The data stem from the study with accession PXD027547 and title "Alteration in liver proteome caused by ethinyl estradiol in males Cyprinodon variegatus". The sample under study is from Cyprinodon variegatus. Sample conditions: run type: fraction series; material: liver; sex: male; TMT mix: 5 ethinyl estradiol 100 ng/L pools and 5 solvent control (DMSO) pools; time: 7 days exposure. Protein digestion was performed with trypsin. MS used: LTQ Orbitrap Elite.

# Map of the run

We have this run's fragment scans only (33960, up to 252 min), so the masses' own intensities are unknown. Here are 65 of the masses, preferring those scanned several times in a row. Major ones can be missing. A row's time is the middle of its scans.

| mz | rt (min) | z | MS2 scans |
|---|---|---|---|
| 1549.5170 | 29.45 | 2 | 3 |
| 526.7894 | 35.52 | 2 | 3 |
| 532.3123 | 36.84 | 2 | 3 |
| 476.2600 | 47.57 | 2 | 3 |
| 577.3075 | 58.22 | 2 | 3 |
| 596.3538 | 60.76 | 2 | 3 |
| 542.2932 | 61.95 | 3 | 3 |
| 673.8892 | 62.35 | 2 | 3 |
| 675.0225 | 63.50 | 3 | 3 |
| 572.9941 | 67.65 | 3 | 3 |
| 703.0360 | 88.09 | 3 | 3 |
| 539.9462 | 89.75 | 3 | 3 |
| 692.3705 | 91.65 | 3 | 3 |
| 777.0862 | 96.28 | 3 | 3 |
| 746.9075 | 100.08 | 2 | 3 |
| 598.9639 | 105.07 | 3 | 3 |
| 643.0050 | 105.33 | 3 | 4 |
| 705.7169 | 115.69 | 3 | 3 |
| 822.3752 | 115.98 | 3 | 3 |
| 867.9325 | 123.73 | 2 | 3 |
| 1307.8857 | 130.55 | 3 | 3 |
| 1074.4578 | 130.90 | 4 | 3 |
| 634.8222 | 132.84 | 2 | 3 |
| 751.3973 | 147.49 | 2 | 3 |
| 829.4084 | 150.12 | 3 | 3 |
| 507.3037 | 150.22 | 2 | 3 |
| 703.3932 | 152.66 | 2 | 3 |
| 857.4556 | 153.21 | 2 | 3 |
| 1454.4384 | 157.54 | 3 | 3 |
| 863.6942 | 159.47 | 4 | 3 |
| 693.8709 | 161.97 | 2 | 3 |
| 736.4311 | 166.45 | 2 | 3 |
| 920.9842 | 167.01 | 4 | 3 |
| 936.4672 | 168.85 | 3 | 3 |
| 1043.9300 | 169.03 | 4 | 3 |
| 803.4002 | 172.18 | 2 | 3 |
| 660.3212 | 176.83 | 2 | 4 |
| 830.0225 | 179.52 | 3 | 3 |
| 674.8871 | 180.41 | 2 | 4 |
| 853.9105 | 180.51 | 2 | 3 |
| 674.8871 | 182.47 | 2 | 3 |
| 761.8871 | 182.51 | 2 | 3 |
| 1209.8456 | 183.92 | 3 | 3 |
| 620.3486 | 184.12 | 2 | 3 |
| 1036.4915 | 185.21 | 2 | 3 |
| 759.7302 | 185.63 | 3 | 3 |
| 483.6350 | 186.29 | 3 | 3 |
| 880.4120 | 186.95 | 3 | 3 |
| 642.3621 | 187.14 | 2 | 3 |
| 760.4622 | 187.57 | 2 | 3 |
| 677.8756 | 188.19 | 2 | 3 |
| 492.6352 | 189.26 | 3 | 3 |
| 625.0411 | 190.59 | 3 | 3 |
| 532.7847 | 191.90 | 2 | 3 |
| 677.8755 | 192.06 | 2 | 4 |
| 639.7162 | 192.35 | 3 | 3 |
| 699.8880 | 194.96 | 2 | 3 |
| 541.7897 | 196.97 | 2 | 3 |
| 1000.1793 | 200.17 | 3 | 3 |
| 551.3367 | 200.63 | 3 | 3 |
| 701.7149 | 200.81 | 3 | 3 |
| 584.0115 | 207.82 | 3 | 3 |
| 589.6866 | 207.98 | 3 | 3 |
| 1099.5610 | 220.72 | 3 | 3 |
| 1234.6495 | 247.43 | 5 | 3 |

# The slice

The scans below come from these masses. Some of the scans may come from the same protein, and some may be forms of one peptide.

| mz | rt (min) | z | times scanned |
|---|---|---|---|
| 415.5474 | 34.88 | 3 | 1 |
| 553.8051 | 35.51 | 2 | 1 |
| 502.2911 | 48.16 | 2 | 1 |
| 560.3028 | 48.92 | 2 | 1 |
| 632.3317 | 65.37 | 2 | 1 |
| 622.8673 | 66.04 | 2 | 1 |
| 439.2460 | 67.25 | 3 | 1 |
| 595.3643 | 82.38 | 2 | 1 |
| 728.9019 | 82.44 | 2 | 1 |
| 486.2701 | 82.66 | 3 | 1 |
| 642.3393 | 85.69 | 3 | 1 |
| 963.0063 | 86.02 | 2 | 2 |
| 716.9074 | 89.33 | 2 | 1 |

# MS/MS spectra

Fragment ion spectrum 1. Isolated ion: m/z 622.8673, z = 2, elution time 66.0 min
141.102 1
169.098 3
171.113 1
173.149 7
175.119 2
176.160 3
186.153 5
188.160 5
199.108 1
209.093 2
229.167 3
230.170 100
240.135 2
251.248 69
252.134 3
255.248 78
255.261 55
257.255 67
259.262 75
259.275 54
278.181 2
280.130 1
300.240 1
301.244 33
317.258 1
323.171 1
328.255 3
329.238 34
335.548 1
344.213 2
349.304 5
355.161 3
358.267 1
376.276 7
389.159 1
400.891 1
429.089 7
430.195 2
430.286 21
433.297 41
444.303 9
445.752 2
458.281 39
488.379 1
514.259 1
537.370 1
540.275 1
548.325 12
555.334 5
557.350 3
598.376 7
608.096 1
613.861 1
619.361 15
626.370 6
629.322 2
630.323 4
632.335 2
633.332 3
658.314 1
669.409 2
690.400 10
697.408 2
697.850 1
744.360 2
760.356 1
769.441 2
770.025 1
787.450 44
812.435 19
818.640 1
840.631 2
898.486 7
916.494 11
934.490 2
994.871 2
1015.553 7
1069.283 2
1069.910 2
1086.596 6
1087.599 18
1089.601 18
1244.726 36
Interpreted peaks:
ion	m/z
y1 +K[TMT6plex]	376.28
y2 +G	433.30
y3 +D	548.33
y4 +A	619.36
y5 +A	690.40
y6 +P	787.45
y7 +E	916.49
b1 +[TMT6plex]-V	329.24
b2 +E	458.28
b3 +P	555.33
b4 +A	626.37
b5 +A	697.41
b6 +D	812.44
y1-18	358.27
y6-18	769.44
y7-18	898.49
a1	301.24
a2	430.29
a4	598.38
a5	669.41
p-18^2	613.86
p	1244.73
int PAA	240.14
int PAAD	355.16
cleaved tag	230.17
Assignment: [TMT6plex]-VEPAADGK[TMT6plex] (confidence 99%)

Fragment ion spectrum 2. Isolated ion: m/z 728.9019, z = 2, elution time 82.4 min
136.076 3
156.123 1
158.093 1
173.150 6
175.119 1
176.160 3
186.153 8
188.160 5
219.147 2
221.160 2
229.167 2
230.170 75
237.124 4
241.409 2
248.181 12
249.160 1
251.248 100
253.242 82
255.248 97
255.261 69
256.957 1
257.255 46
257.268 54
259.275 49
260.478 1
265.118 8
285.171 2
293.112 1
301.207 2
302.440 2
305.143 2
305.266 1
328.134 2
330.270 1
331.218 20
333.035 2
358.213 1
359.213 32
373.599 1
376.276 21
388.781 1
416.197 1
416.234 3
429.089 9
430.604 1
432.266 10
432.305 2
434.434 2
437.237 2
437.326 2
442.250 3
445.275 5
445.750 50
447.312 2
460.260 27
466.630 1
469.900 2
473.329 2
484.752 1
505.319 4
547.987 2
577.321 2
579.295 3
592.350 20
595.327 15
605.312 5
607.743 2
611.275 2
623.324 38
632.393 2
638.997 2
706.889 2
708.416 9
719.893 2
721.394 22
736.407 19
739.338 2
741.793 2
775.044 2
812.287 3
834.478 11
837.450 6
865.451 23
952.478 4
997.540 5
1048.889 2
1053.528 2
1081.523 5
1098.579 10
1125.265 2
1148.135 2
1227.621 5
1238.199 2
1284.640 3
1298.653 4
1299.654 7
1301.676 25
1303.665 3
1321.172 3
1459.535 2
Interpreted peaks:
ion	m/z
y1 +K[TMT6plex]	376.28
y2 +E	505.32
y3 +S	592.35
y4 +E	721.39
y5 +I	834.48
y6 +Y	997.54
y7 +T	1098.58
b1 +[TMT6plex]-E	359.21
b2 +T	460.26
b3 +Y	623.32
b4 +I	736.41
b5 +E	865.45
b6 +S	952.48
b7 +E	1081.52
b2-18	442.25
b3-18	605.31
a1	331.22
a2	432.27
a3	595.33
a4	708.42
a5	837.45
a7	1053.53
p-18^2	719.89
imm Y	136.08
cleaved tag	230.17
Assignment: [TMT6plex]-ETYIESEK[TMT6plex] (confidence 99%)

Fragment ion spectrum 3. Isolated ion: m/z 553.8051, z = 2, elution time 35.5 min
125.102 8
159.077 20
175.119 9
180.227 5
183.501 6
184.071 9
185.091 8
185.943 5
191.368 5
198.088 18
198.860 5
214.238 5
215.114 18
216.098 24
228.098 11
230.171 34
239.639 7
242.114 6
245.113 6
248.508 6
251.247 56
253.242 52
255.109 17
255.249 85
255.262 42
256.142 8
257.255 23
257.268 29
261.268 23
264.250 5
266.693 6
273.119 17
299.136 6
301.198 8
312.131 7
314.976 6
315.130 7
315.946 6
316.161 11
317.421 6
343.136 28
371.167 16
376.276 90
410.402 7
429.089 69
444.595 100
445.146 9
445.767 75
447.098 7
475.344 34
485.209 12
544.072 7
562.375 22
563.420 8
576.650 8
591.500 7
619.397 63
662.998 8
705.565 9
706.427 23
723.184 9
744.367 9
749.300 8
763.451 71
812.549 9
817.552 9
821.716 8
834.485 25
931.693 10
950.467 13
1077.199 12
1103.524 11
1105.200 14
Interpreted peaks:
ion	m/z
y1 +K[TMT6plex]	376.28
y2 +V	475.34
y3 +S	562.38
y4 +G	619.40
y5 +S	706.43
y6 +G	763.45
y7 +A	834.49
b2 +TG	159.08
b3 +G	216.10
b4 +G	273.12
b3-18	198.09
b4-18	255.11
cleaved tag	230.17
Assignment: TGGGAGSGSVK[TMT6plex] (confidence 99%)

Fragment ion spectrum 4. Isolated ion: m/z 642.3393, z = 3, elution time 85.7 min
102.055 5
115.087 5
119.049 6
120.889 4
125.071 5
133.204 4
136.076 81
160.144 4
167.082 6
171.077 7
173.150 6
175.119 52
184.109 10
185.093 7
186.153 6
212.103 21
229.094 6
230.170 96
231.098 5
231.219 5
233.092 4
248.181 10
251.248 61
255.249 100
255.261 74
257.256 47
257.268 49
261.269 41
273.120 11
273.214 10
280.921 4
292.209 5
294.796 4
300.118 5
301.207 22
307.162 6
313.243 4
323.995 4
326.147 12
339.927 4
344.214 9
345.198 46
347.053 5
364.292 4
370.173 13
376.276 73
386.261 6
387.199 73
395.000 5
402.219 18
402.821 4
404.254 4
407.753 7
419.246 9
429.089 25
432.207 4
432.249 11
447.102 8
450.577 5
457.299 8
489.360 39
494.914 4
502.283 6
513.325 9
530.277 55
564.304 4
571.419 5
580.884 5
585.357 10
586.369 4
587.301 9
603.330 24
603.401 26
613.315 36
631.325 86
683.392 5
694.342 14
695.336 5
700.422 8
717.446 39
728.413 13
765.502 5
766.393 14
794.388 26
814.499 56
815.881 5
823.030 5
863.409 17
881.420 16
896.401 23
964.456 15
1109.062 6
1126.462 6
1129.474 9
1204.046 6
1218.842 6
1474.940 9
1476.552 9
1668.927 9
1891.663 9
Interpreted peaks:
ion	m/z
y1 +K[TMT6plex]	376.28
y2 +L	489.36
y3 +N	603.40
y4 +N	717.45
y5 +P	814.50
y5^2	407.75
b1 +[TMT6plex]-N[Deamidated]	345.20
b2 +G	402.22
b3 +Q	530.28
b4 +T	631.33
b5 +Y	794.39
b6 +S	881.42
y4-17	700.42
b4-18	613.32
b6-18	863.41
b7-18	964.46
a3	502.28
a4	603.33
a5	766.39
int PNN	326.15
imm E	102.06
imm Y	136.08
cleaved tag	230.17
Assignment: [TMT6plex]-N[Deamidated]GQTYSTEPNNLK[TMT6plex] (confidence 99%)

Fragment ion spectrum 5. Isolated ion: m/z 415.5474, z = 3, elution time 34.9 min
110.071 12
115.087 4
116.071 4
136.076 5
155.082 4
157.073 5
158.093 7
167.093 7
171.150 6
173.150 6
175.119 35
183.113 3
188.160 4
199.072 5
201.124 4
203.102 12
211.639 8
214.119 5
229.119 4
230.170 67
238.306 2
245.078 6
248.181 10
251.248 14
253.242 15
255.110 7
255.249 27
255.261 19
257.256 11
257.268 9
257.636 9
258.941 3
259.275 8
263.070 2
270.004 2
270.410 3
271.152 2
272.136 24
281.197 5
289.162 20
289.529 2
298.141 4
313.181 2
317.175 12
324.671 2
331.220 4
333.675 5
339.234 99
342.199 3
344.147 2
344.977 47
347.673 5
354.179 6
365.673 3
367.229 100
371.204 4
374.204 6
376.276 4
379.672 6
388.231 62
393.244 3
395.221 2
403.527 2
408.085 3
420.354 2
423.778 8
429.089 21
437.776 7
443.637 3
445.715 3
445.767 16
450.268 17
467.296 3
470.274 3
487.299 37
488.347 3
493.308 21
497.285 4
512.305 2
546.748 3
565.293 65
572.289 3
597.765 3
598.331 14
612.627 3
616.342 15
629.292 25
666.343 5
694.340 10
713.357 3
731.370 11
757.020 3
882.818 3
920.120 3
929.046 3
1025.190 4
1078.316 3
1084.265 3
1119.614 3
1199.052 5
Interpreted peaks:
ion	m/z
y1 +R	175.12
y2 +N	289.16
y3 +V	388.23
y4 +V	487.30
y5 +E	616.34
y6 +D	731.37
b1 +[TMT6plex]-H	367.23
b2^2 +M[Oxidation]	257.64
b3 +D	629.29
b4^2 +E	379.67
y1-17	158.09
y2-18	271.15
y2-17	272.14
y3-17	371.20
y4-17	470.27
y5-18	598.33
y6-18	713.36
b2-64	450.27
b3-64	565.29
b4-64	694.34
a1	339.23
int EV-28	201.12
int VN	214.12
int EV	229.12
int DE	245.08
int M[Oxidation]D	263.07
int DEV	344.15
imm H	110.07
cleaved tag	230.17
Assignment: [TMT6plex]-HM[Oxidation]DEVVNR (confidence 99%)

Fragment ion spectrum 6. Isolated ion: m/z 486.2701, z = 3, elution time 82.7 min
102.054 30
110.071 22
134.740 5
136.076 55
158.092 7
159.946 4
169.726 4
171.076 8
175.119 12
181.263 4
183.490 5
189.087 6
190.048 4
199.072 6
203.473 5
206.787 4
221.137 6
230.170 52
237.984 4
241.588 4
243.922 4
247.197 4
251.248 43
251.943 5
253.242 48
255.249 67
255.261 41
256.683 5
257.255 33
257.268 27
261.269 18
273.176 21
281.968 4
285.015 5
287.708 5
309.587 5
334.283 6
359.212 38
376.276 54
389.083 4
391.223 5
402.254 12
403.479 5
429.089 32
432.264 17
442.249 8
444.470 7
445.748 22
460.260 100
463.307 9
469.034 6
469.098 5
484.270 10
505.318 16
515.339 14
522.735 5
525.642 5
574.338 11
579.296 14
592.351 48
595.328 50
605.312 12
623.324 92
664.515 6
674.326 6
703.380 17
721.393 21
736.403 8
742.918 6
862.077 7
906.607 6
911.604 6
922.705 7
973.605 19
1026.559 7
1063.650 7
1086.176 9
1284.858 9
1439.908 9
Same neutral mass as scan 2, in a different charge state and at about the same time. Recurring here: that scan's b1, b2, b3, b4, y1, y2, y3 and y4.
Interpreted peaks:
ion	m/z
y1 +K[TMT6plex]	376.28
y2 +E	505.32
y3 +S	592.35
y4 +E	721.39
b1 +[TMT6plex]-E	359.21
b2 +T	460.26
b3 +Y	623.32
b4 +I	736.40
y3-18	574.34
y4-18	703.38
b2-18	442.25
b3-18	605.31
a2	432.26
a3	595.33
imm E	102.05
imm Y	136.08
cleaved tag	230.17
Assignment: [TMT6plex]-ETYIESEK[TMT6plex] (confidence 99%)

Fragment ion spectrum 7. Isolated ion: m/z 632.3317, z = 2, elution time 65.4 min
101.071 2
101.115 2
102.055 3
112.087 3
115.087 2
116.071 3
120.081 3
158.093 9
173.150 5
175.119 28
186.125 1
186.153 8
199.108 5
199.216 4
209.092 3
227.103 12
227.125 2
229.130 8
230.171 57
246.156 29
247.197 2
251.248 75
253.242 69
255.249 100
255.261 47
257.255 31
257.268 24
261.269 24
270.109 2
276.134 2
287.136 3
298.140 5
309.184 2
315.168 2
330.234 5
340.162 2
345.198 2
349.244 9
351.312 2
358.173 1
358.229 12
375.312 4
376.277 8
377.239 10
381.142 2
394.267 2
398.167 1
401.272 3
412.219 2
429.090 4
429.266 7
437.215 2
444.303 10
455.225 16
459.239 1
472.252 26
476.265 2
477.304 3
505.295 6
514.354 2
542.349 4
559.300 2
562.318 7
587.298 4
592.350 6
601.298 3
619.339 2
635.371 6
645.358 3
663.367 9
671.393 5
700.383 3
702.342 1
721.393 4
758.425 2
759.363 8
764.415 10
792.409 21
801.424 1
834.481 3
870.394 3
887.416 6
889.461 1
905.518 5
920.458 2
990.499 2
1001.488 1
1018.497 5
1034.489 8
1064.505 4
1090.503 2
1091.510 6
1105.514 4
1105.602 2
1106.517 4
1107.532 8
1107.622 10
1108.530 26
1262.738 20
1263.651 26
Interpreted peaks:
ion	m/z
y1 +R	175.12
y2 +A	246.16
y4 +PE	472.25
y5 +E	601.30
y6 +T	702.34
y7 +G	759.36
y8 +Q	887.42
b1 +[TMT6plex]-F	377.24
b2 +Q	505.30
b3 +G	562.32
b4 +T	663.37
b5 +E	792.41
b6 +P	889.46
b7 +E	1018.50
y1-17	158.09
y2-17	229.13
y3-17	358.17
y4-17	455.23
y8-17	870.39
b4-18	645.36
a1	349.24
a2	477.30
a4	635.37
a5	764.42
p	1263.65
int QGT	287.14
int PEA	298.14
imm Q	101.07
imm E	102.06
imm R-17	112.09
imm F	120.08
cleaved tag	230.17
Assignment: [TMT6plex]-FQGTEPEAR (confidence 99%)

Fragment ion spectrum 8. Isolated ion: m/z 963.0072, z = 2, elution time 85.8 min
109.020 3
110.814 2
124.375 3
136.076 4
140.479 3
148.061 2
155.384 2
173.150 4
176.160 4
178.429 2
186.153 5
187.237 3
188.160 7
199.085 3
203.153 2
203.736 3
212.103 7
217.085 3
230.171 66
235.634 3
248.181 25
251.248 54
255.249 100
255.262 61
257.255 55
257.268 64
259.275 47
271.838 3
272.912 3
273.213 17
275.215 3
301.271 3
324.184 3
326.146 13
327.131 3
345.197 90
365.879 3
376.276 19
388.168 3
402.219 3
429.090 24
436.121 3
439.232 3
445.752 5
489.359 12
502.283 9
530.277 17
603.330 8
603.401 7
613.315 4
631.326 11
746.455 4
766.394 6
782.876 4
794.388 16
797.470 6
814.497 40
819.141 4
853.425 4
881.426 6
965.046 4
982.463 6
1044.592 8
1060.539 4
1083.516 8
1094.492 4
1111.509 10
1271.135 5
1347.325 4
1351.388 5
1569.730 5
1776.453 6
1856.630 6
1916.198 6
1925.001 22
Same neutral mass as scan 4, at another charge and at about the same time. Recurring here: that scan's b3, b4, b5, b6, y1, y2, y3 and y5.
Interpreted peaks:
ion	m/z
y1 +K[TMT6plex]	376.28
y2 +L	489.36
y3 +N	603.40
y5 +PN	814.50
y7 +TE	1044.59
b1 +[TMT6plex]-N[Deamidated]	345.20
b2 +G	402.22
b3 +Q	530.28
b4 +T	631.33
b5 +Y	794.39
b6 +S	881.43
b7 +T	982.46
b8 +E	1111.51
y5-17	797.47
b4-18	613.32
b8-17	1094.49
a3	502.28
a4	603.33
a5	766.39
a6	853.43
a8	1083.52
p	1925.00
int PNN	326.15
int PNNL	439.23
imm Y	136.08
cleaved tag	230.17
Assignment: [TMT6plex]-N[Deamidated]GQTYSTEPNNLK[TMT6plex] (confidence 99%)

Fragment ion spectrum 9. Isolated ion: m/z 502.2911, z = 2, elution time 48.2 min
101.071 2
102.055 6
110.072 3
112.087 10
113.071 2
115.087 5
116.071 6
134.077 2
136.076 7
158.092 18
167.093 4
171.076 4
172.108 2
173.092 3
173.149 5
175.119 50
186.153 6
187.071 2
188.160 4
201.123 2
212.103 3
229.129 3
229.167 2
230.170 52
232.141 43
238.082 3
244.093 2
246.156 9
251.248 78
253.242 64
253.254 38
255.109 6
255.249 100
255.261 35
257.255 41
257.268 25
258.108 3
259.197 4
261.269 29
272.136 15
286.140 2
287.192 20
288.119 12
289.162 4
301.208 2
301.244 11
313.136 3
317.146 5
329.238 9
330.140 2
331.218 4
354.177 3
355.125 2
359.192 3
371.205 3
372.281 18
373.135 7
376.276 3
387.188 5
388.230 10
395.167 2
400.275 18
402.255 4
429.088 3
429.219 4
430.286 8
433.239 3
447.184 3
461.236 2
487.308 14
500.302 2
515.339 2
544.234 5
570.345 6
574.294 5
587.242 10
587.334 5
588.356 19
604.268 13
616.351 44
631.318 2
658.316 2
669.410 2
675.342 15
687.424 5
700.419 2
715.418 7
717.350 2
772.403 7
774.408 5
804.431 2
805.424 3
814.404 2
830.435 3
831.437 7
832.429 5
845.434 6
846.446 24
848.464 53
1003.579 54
Interpreted peaks:
ion	m/z
y1 +R	175.12
y2 +N	289.16
y3 +V	388.23
y5 +GE	574.29
y6 +T	675.34
b1 +[TMT6plex]-V	329.24
b2 +T	430.29
b3 +G	487.31
b4 +E	616.35
b5 +V	715.42
y1-17	158.09
y2-17	272.14
y3-17	371.21
y6-17	658.32
a1	301.24
a4	588.36
a5	687.42
p	1003.58
imm E	102.06
imm R-17	112.09
cleaved tag	230.17
Assignment: [TMT6plex]-VTGEVNR (confidence 75%)

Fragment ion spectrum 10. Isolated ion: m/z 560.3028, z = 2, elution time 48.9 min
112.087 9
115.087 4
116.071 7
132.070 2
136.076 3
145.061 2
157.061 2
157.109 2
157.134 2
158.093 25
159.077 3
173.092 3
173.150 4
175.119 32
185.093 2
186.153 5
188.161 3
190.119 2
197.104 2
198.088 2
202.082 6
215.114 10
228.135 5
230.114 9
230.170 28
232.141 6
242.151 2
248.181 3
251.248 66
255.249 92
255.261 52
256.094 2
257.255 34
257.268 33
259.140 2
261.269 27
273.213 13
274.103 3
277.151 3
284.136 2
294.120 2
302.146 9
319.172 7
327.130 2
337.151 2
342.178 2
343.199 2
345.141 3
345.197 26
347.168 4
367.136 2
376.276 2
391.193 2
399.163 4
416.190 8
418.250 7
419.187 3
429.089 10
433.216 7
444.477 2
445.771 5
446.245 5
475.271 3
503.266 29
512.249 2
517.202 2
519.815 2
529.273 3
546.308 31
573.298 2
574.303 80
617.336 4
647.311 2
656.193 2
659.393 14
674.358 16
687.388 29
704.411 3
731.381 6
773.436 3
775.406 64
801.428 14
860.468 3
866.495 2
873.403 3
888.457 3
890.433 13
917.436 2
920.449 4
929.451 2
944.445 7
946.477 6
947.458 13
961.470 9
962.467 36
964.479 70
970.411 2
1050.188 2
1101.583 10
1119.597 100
Interpreted peaks:
ion	m/z
y1 +R	175.12
y2 +G	232.14
y3 +S	319.17
y4 +N	433.22
y6 +AL	617.34
y7 +G	674.36
y8 +T	775.41
b1 +[TMT6plex]-D	345.20
b2 +T	446.25
b3 +G	503.27
b4 +A	574.30
b5 +L	687.39
b6 +N	801.43
b7 +S	888.46
y1-18	157.11
y1-17	158.09
y2-17	215.11
y3-17	302.15
y4-17	416.19
y5-17	529.27
a2	418.25
a3	475.27
a4	546.31
a5	659.39
a6	773.44
a7	860.47
p	1119.60
int TGA	230.11
int GAL	242.15
int TGAL	343.20
imm R-17	112.09
cleaved tag	230.17
Assignment: [TMT6plex]-DTGALNSGR (confidence 99%)

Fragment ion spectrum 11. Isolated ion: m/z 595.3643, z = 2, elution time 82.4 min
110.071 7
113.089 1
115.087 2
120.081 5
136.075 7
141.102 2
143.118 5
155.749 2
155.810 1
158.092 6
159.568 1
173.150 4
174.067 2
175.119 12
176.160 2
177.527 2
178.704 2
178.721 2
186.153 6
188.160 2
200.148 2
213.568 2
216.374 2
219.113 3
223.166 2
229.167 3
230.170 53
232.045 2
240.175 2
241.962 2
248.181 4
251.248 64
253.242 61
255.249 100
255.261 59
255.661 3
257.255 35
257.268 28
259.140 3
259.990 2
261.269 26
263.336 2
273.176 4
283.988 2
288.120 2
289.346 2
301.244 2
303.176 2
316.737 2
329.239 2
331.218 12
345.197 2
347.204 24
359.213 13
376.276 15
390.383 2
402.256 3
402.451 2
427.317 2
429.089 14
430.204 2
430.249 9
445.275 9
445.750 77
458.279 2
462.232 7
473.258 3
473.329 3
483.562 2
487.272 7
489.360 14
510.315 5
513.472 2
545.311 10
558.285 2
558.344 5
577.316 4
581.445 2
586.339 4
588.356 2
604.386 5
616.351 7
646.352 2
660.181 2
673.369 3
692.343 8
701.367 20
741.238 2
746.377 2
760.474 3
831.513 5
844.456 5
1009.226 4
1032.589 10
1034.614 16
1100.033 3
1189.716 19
Interpreted peaks:
ion	m/z
y1 +K[TMT6plex]	376.28
y2 +L	489.36
y3 +D	604.39
y5 +GV	760.47
y6 +A	831.51
b1 +[TMT6plex]-E	359.21
b2 +A	430.25
b3 +G	487.27
b4 +V	586.34
b5 +D	701.37
a1	331.22
a2	402.26
a4	558.34
a5	673.37
p	1189.72
cleaved tag	230.17
Assignment: [TMT6plex]-EAGVDLK[TMT6plex] (confidence 90%)

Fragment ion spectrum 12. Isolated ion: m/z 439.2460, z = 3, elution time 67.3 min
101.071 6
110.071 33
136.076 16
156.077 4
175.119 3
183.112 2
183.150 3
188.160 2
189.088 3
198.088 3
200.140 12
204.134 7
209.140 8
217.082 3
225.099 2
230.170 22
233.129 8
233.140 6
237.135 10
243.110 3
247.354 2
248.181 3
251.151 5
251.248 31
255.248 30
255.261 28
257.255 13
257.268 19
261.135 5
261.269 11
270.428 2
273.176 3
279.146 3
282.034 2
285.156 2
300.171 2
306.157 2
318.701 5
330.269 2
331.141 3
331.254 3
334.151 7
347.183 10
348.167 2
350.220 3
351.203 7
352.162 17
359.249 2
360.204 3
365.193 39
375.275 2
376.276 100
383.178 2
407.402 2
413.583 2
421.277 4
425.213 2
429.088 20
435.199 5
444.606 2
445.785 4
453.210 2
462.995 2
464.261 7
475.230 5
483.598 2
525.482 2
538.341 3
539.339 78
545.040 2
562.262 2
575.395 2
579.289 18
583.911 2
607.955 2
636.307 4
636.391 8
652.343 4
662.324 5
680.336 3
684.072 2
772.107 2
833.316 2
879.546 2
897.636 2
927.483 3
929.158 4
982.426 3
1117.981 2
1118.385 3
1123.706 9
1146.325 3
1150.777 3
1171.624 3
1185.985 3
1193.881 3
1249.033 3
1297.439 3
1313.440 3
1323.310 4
Interpreted peaks:
ion	m/z
y1 +K[TMT6plex]	376.28
y2 +Y	539.34
y3 +P	636.39
y3^2	318.70
b3 +NIH	365.19
b4 +V	464.26
b5 +D	579.29
b6 +T	680.34
y1-17	359.25
b3-18	347.18
b3-17	348.17
b5-17	562.26
b6-18	662.32
a2	200.14
a6	652.34
int DT-28	189.09
int HV-28	209.14
int DT	217.08
int HV	237.14
int IH	251.15
int IHV	350.22
int HVD	352.16
int HVDT	453.21
imm H	110.07
imm Y	136.08
cleaved tag	230.17
Assignment: NIHVDTPYK[TMT6plex] (confidence 99%)

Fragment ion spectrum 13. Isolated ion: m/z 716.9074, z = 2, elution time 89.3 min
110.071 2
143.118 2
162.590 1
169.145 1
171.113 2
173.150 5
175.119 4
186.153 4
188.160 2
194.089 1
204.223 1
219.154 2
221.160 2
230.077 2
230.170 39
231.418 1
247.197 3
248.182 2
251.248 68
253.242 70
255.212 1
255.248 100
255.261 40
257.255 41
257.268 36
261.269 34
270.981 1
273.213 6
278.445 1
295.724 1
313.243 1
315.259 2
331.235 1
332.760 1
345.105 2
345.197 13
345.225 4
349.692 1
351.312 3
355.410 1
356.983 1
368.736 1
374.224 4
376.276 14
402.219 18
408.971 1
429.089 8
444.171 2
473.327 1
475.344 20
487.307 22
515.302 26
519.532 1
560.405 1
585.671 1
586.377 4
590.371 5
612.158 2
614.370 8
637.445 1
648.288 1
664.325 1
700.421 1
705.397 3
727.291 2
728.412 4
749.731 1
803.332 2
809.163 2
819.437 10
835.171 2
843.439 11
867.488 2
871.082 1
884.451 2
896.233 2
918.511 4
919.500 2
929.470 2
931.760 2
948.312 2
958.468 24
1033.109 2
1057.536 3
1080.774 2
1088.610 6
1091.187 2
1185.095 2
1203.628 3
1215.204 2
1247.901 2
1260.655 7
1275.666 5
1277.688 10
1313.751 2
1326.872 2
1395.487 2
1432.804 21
Interpreted peaks:
ion	m/z
y1 +K[TMT6plex]	376.28
y2 +V	475.34
y3 +D	590.37
y4 +D	705.40
y5 +N	819.44
y6 +V	918.51
y8 +GL	1088.61
b1 +[TMT6plex]-D	345.20
b2 +G	402.22
b3 +L	515.30
b4 +V	614.37
b5 +N	728.41
b6 +D	843.44
b7 +D	958.47
b8 +V	1057.54
a2	374.22
a3	487.31
a4	586.38
a5	700.42
p	1432.80
int NDD	345.11
int VNDD	444.17
cleaved tag	230.17
Assignment: [TMT6plex]-DGLVNDDVK[TMT6plex] (confidence 99%)

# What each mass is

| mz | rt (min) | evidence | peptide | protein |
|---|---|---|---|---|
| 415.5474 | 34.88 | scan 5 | [TMT6plex]-HM[Oxidation]DEVVNR | Dolichyl-diphosphooligosaccharide--protein glycosyltransferase subunit 1 (A0A3Q2GGC5) |
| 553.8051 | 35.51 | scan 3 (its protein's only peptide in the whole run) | TGGGAGSGSVK[TMT6plex] | Protein phosphatase 1G (A0A3Q2E0E1) (rests on one peptide) |
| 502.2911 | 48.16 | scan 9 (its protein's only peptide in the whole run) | [TMT6plex]-VTGEVNR (uncertain) | FLOT2, if the peptide is right (rests on one peptide) |
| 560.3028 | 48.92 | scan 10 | [TMT6plex]-DTGALNSGR | Dolichyl-diphosphooligosaccharide--protein glycosyltransferase subunit 1 (A0A3Q2GGC5) |
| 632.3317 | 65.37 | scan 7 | [TMT6plex]-FQGTEPEAR | a variant or close relative of Sulfurtransferase (A0A3Q2FFJ3) |
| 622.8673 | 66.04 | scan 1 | [TMT6plex]-VEPAADGK[TMT6plex] | Large ribosomal subunit protein eL28 (A0A3Q2DKE8) |
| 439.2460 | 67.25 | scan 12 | NIHVDTPYK[TMT6plex] | Dolichyl-diphosphooligosaccharide--protein glycosyltransferase subunit 1 (A0A3Q2GGC5) |
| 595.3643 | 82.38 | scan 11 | [TMT6plex]-EAGVDLK[TMT6plex] | Sulfurtransferase (A0A3Q2FFJ3) |
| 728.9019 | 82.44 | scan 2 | [TMT6plex]-ETYIESEK[TMT6plex] | Dolichyl-diphosphooligosaccharide--protein glycosyltransferase subunit 1 (A0A3Q2GGC5) |
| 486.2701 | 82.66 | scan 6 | [TMT6plex]-ETYIESEK[TMT6plex] | Dolichyl-diphosphooligosaccharide--protein glycosyltransferase subunit 1 (A0A3Q2GGC5) |
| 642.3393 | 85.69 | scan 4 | [TMT6plex]-N[Deamidated]GQTYSTEPNNLK[TMT6plex] | Large ribosomal subunit protein eL28 (A0A3Q2DKE8) |
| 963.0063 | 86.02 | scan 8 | [TMT6plex]-N[Deamidated]GQTYSTEPNNLK[TMT6plex] | Large ribosomal subunit protein eL28 (A0A3Q2DKE8) |
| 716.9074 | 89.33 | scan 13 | [TMT6plex]-DGLVNDDVK[TMT6plex] | Dolichyl-diphosphooligosaccharide--protein glycosyltransferase subunit 1 (A0A3Q2GGC5) |

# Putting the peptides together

- Scans 1, 4 and 8: 2 peptides of Large ribosomal subunit protein eL28 (A0A3Q2DKE8). These scans cover residues 21-33 and 51-58 of its 137 residues.
- Scans 2, 5, 6, 10, 12 and 13: 5 peptides of Dolichyl-diphosphooligosaccharide--protein glycosyltransferase subunit 1 (A0A3Q2GGC5). These scans cover residues 25-33, 373-381, 488-495, 501-509 and 573-580 of its 600 residues.
- Scans 7 and 11: 2 peptides of Sulfurtransferase (A0A3Q2FFJ3) or of its close relatives.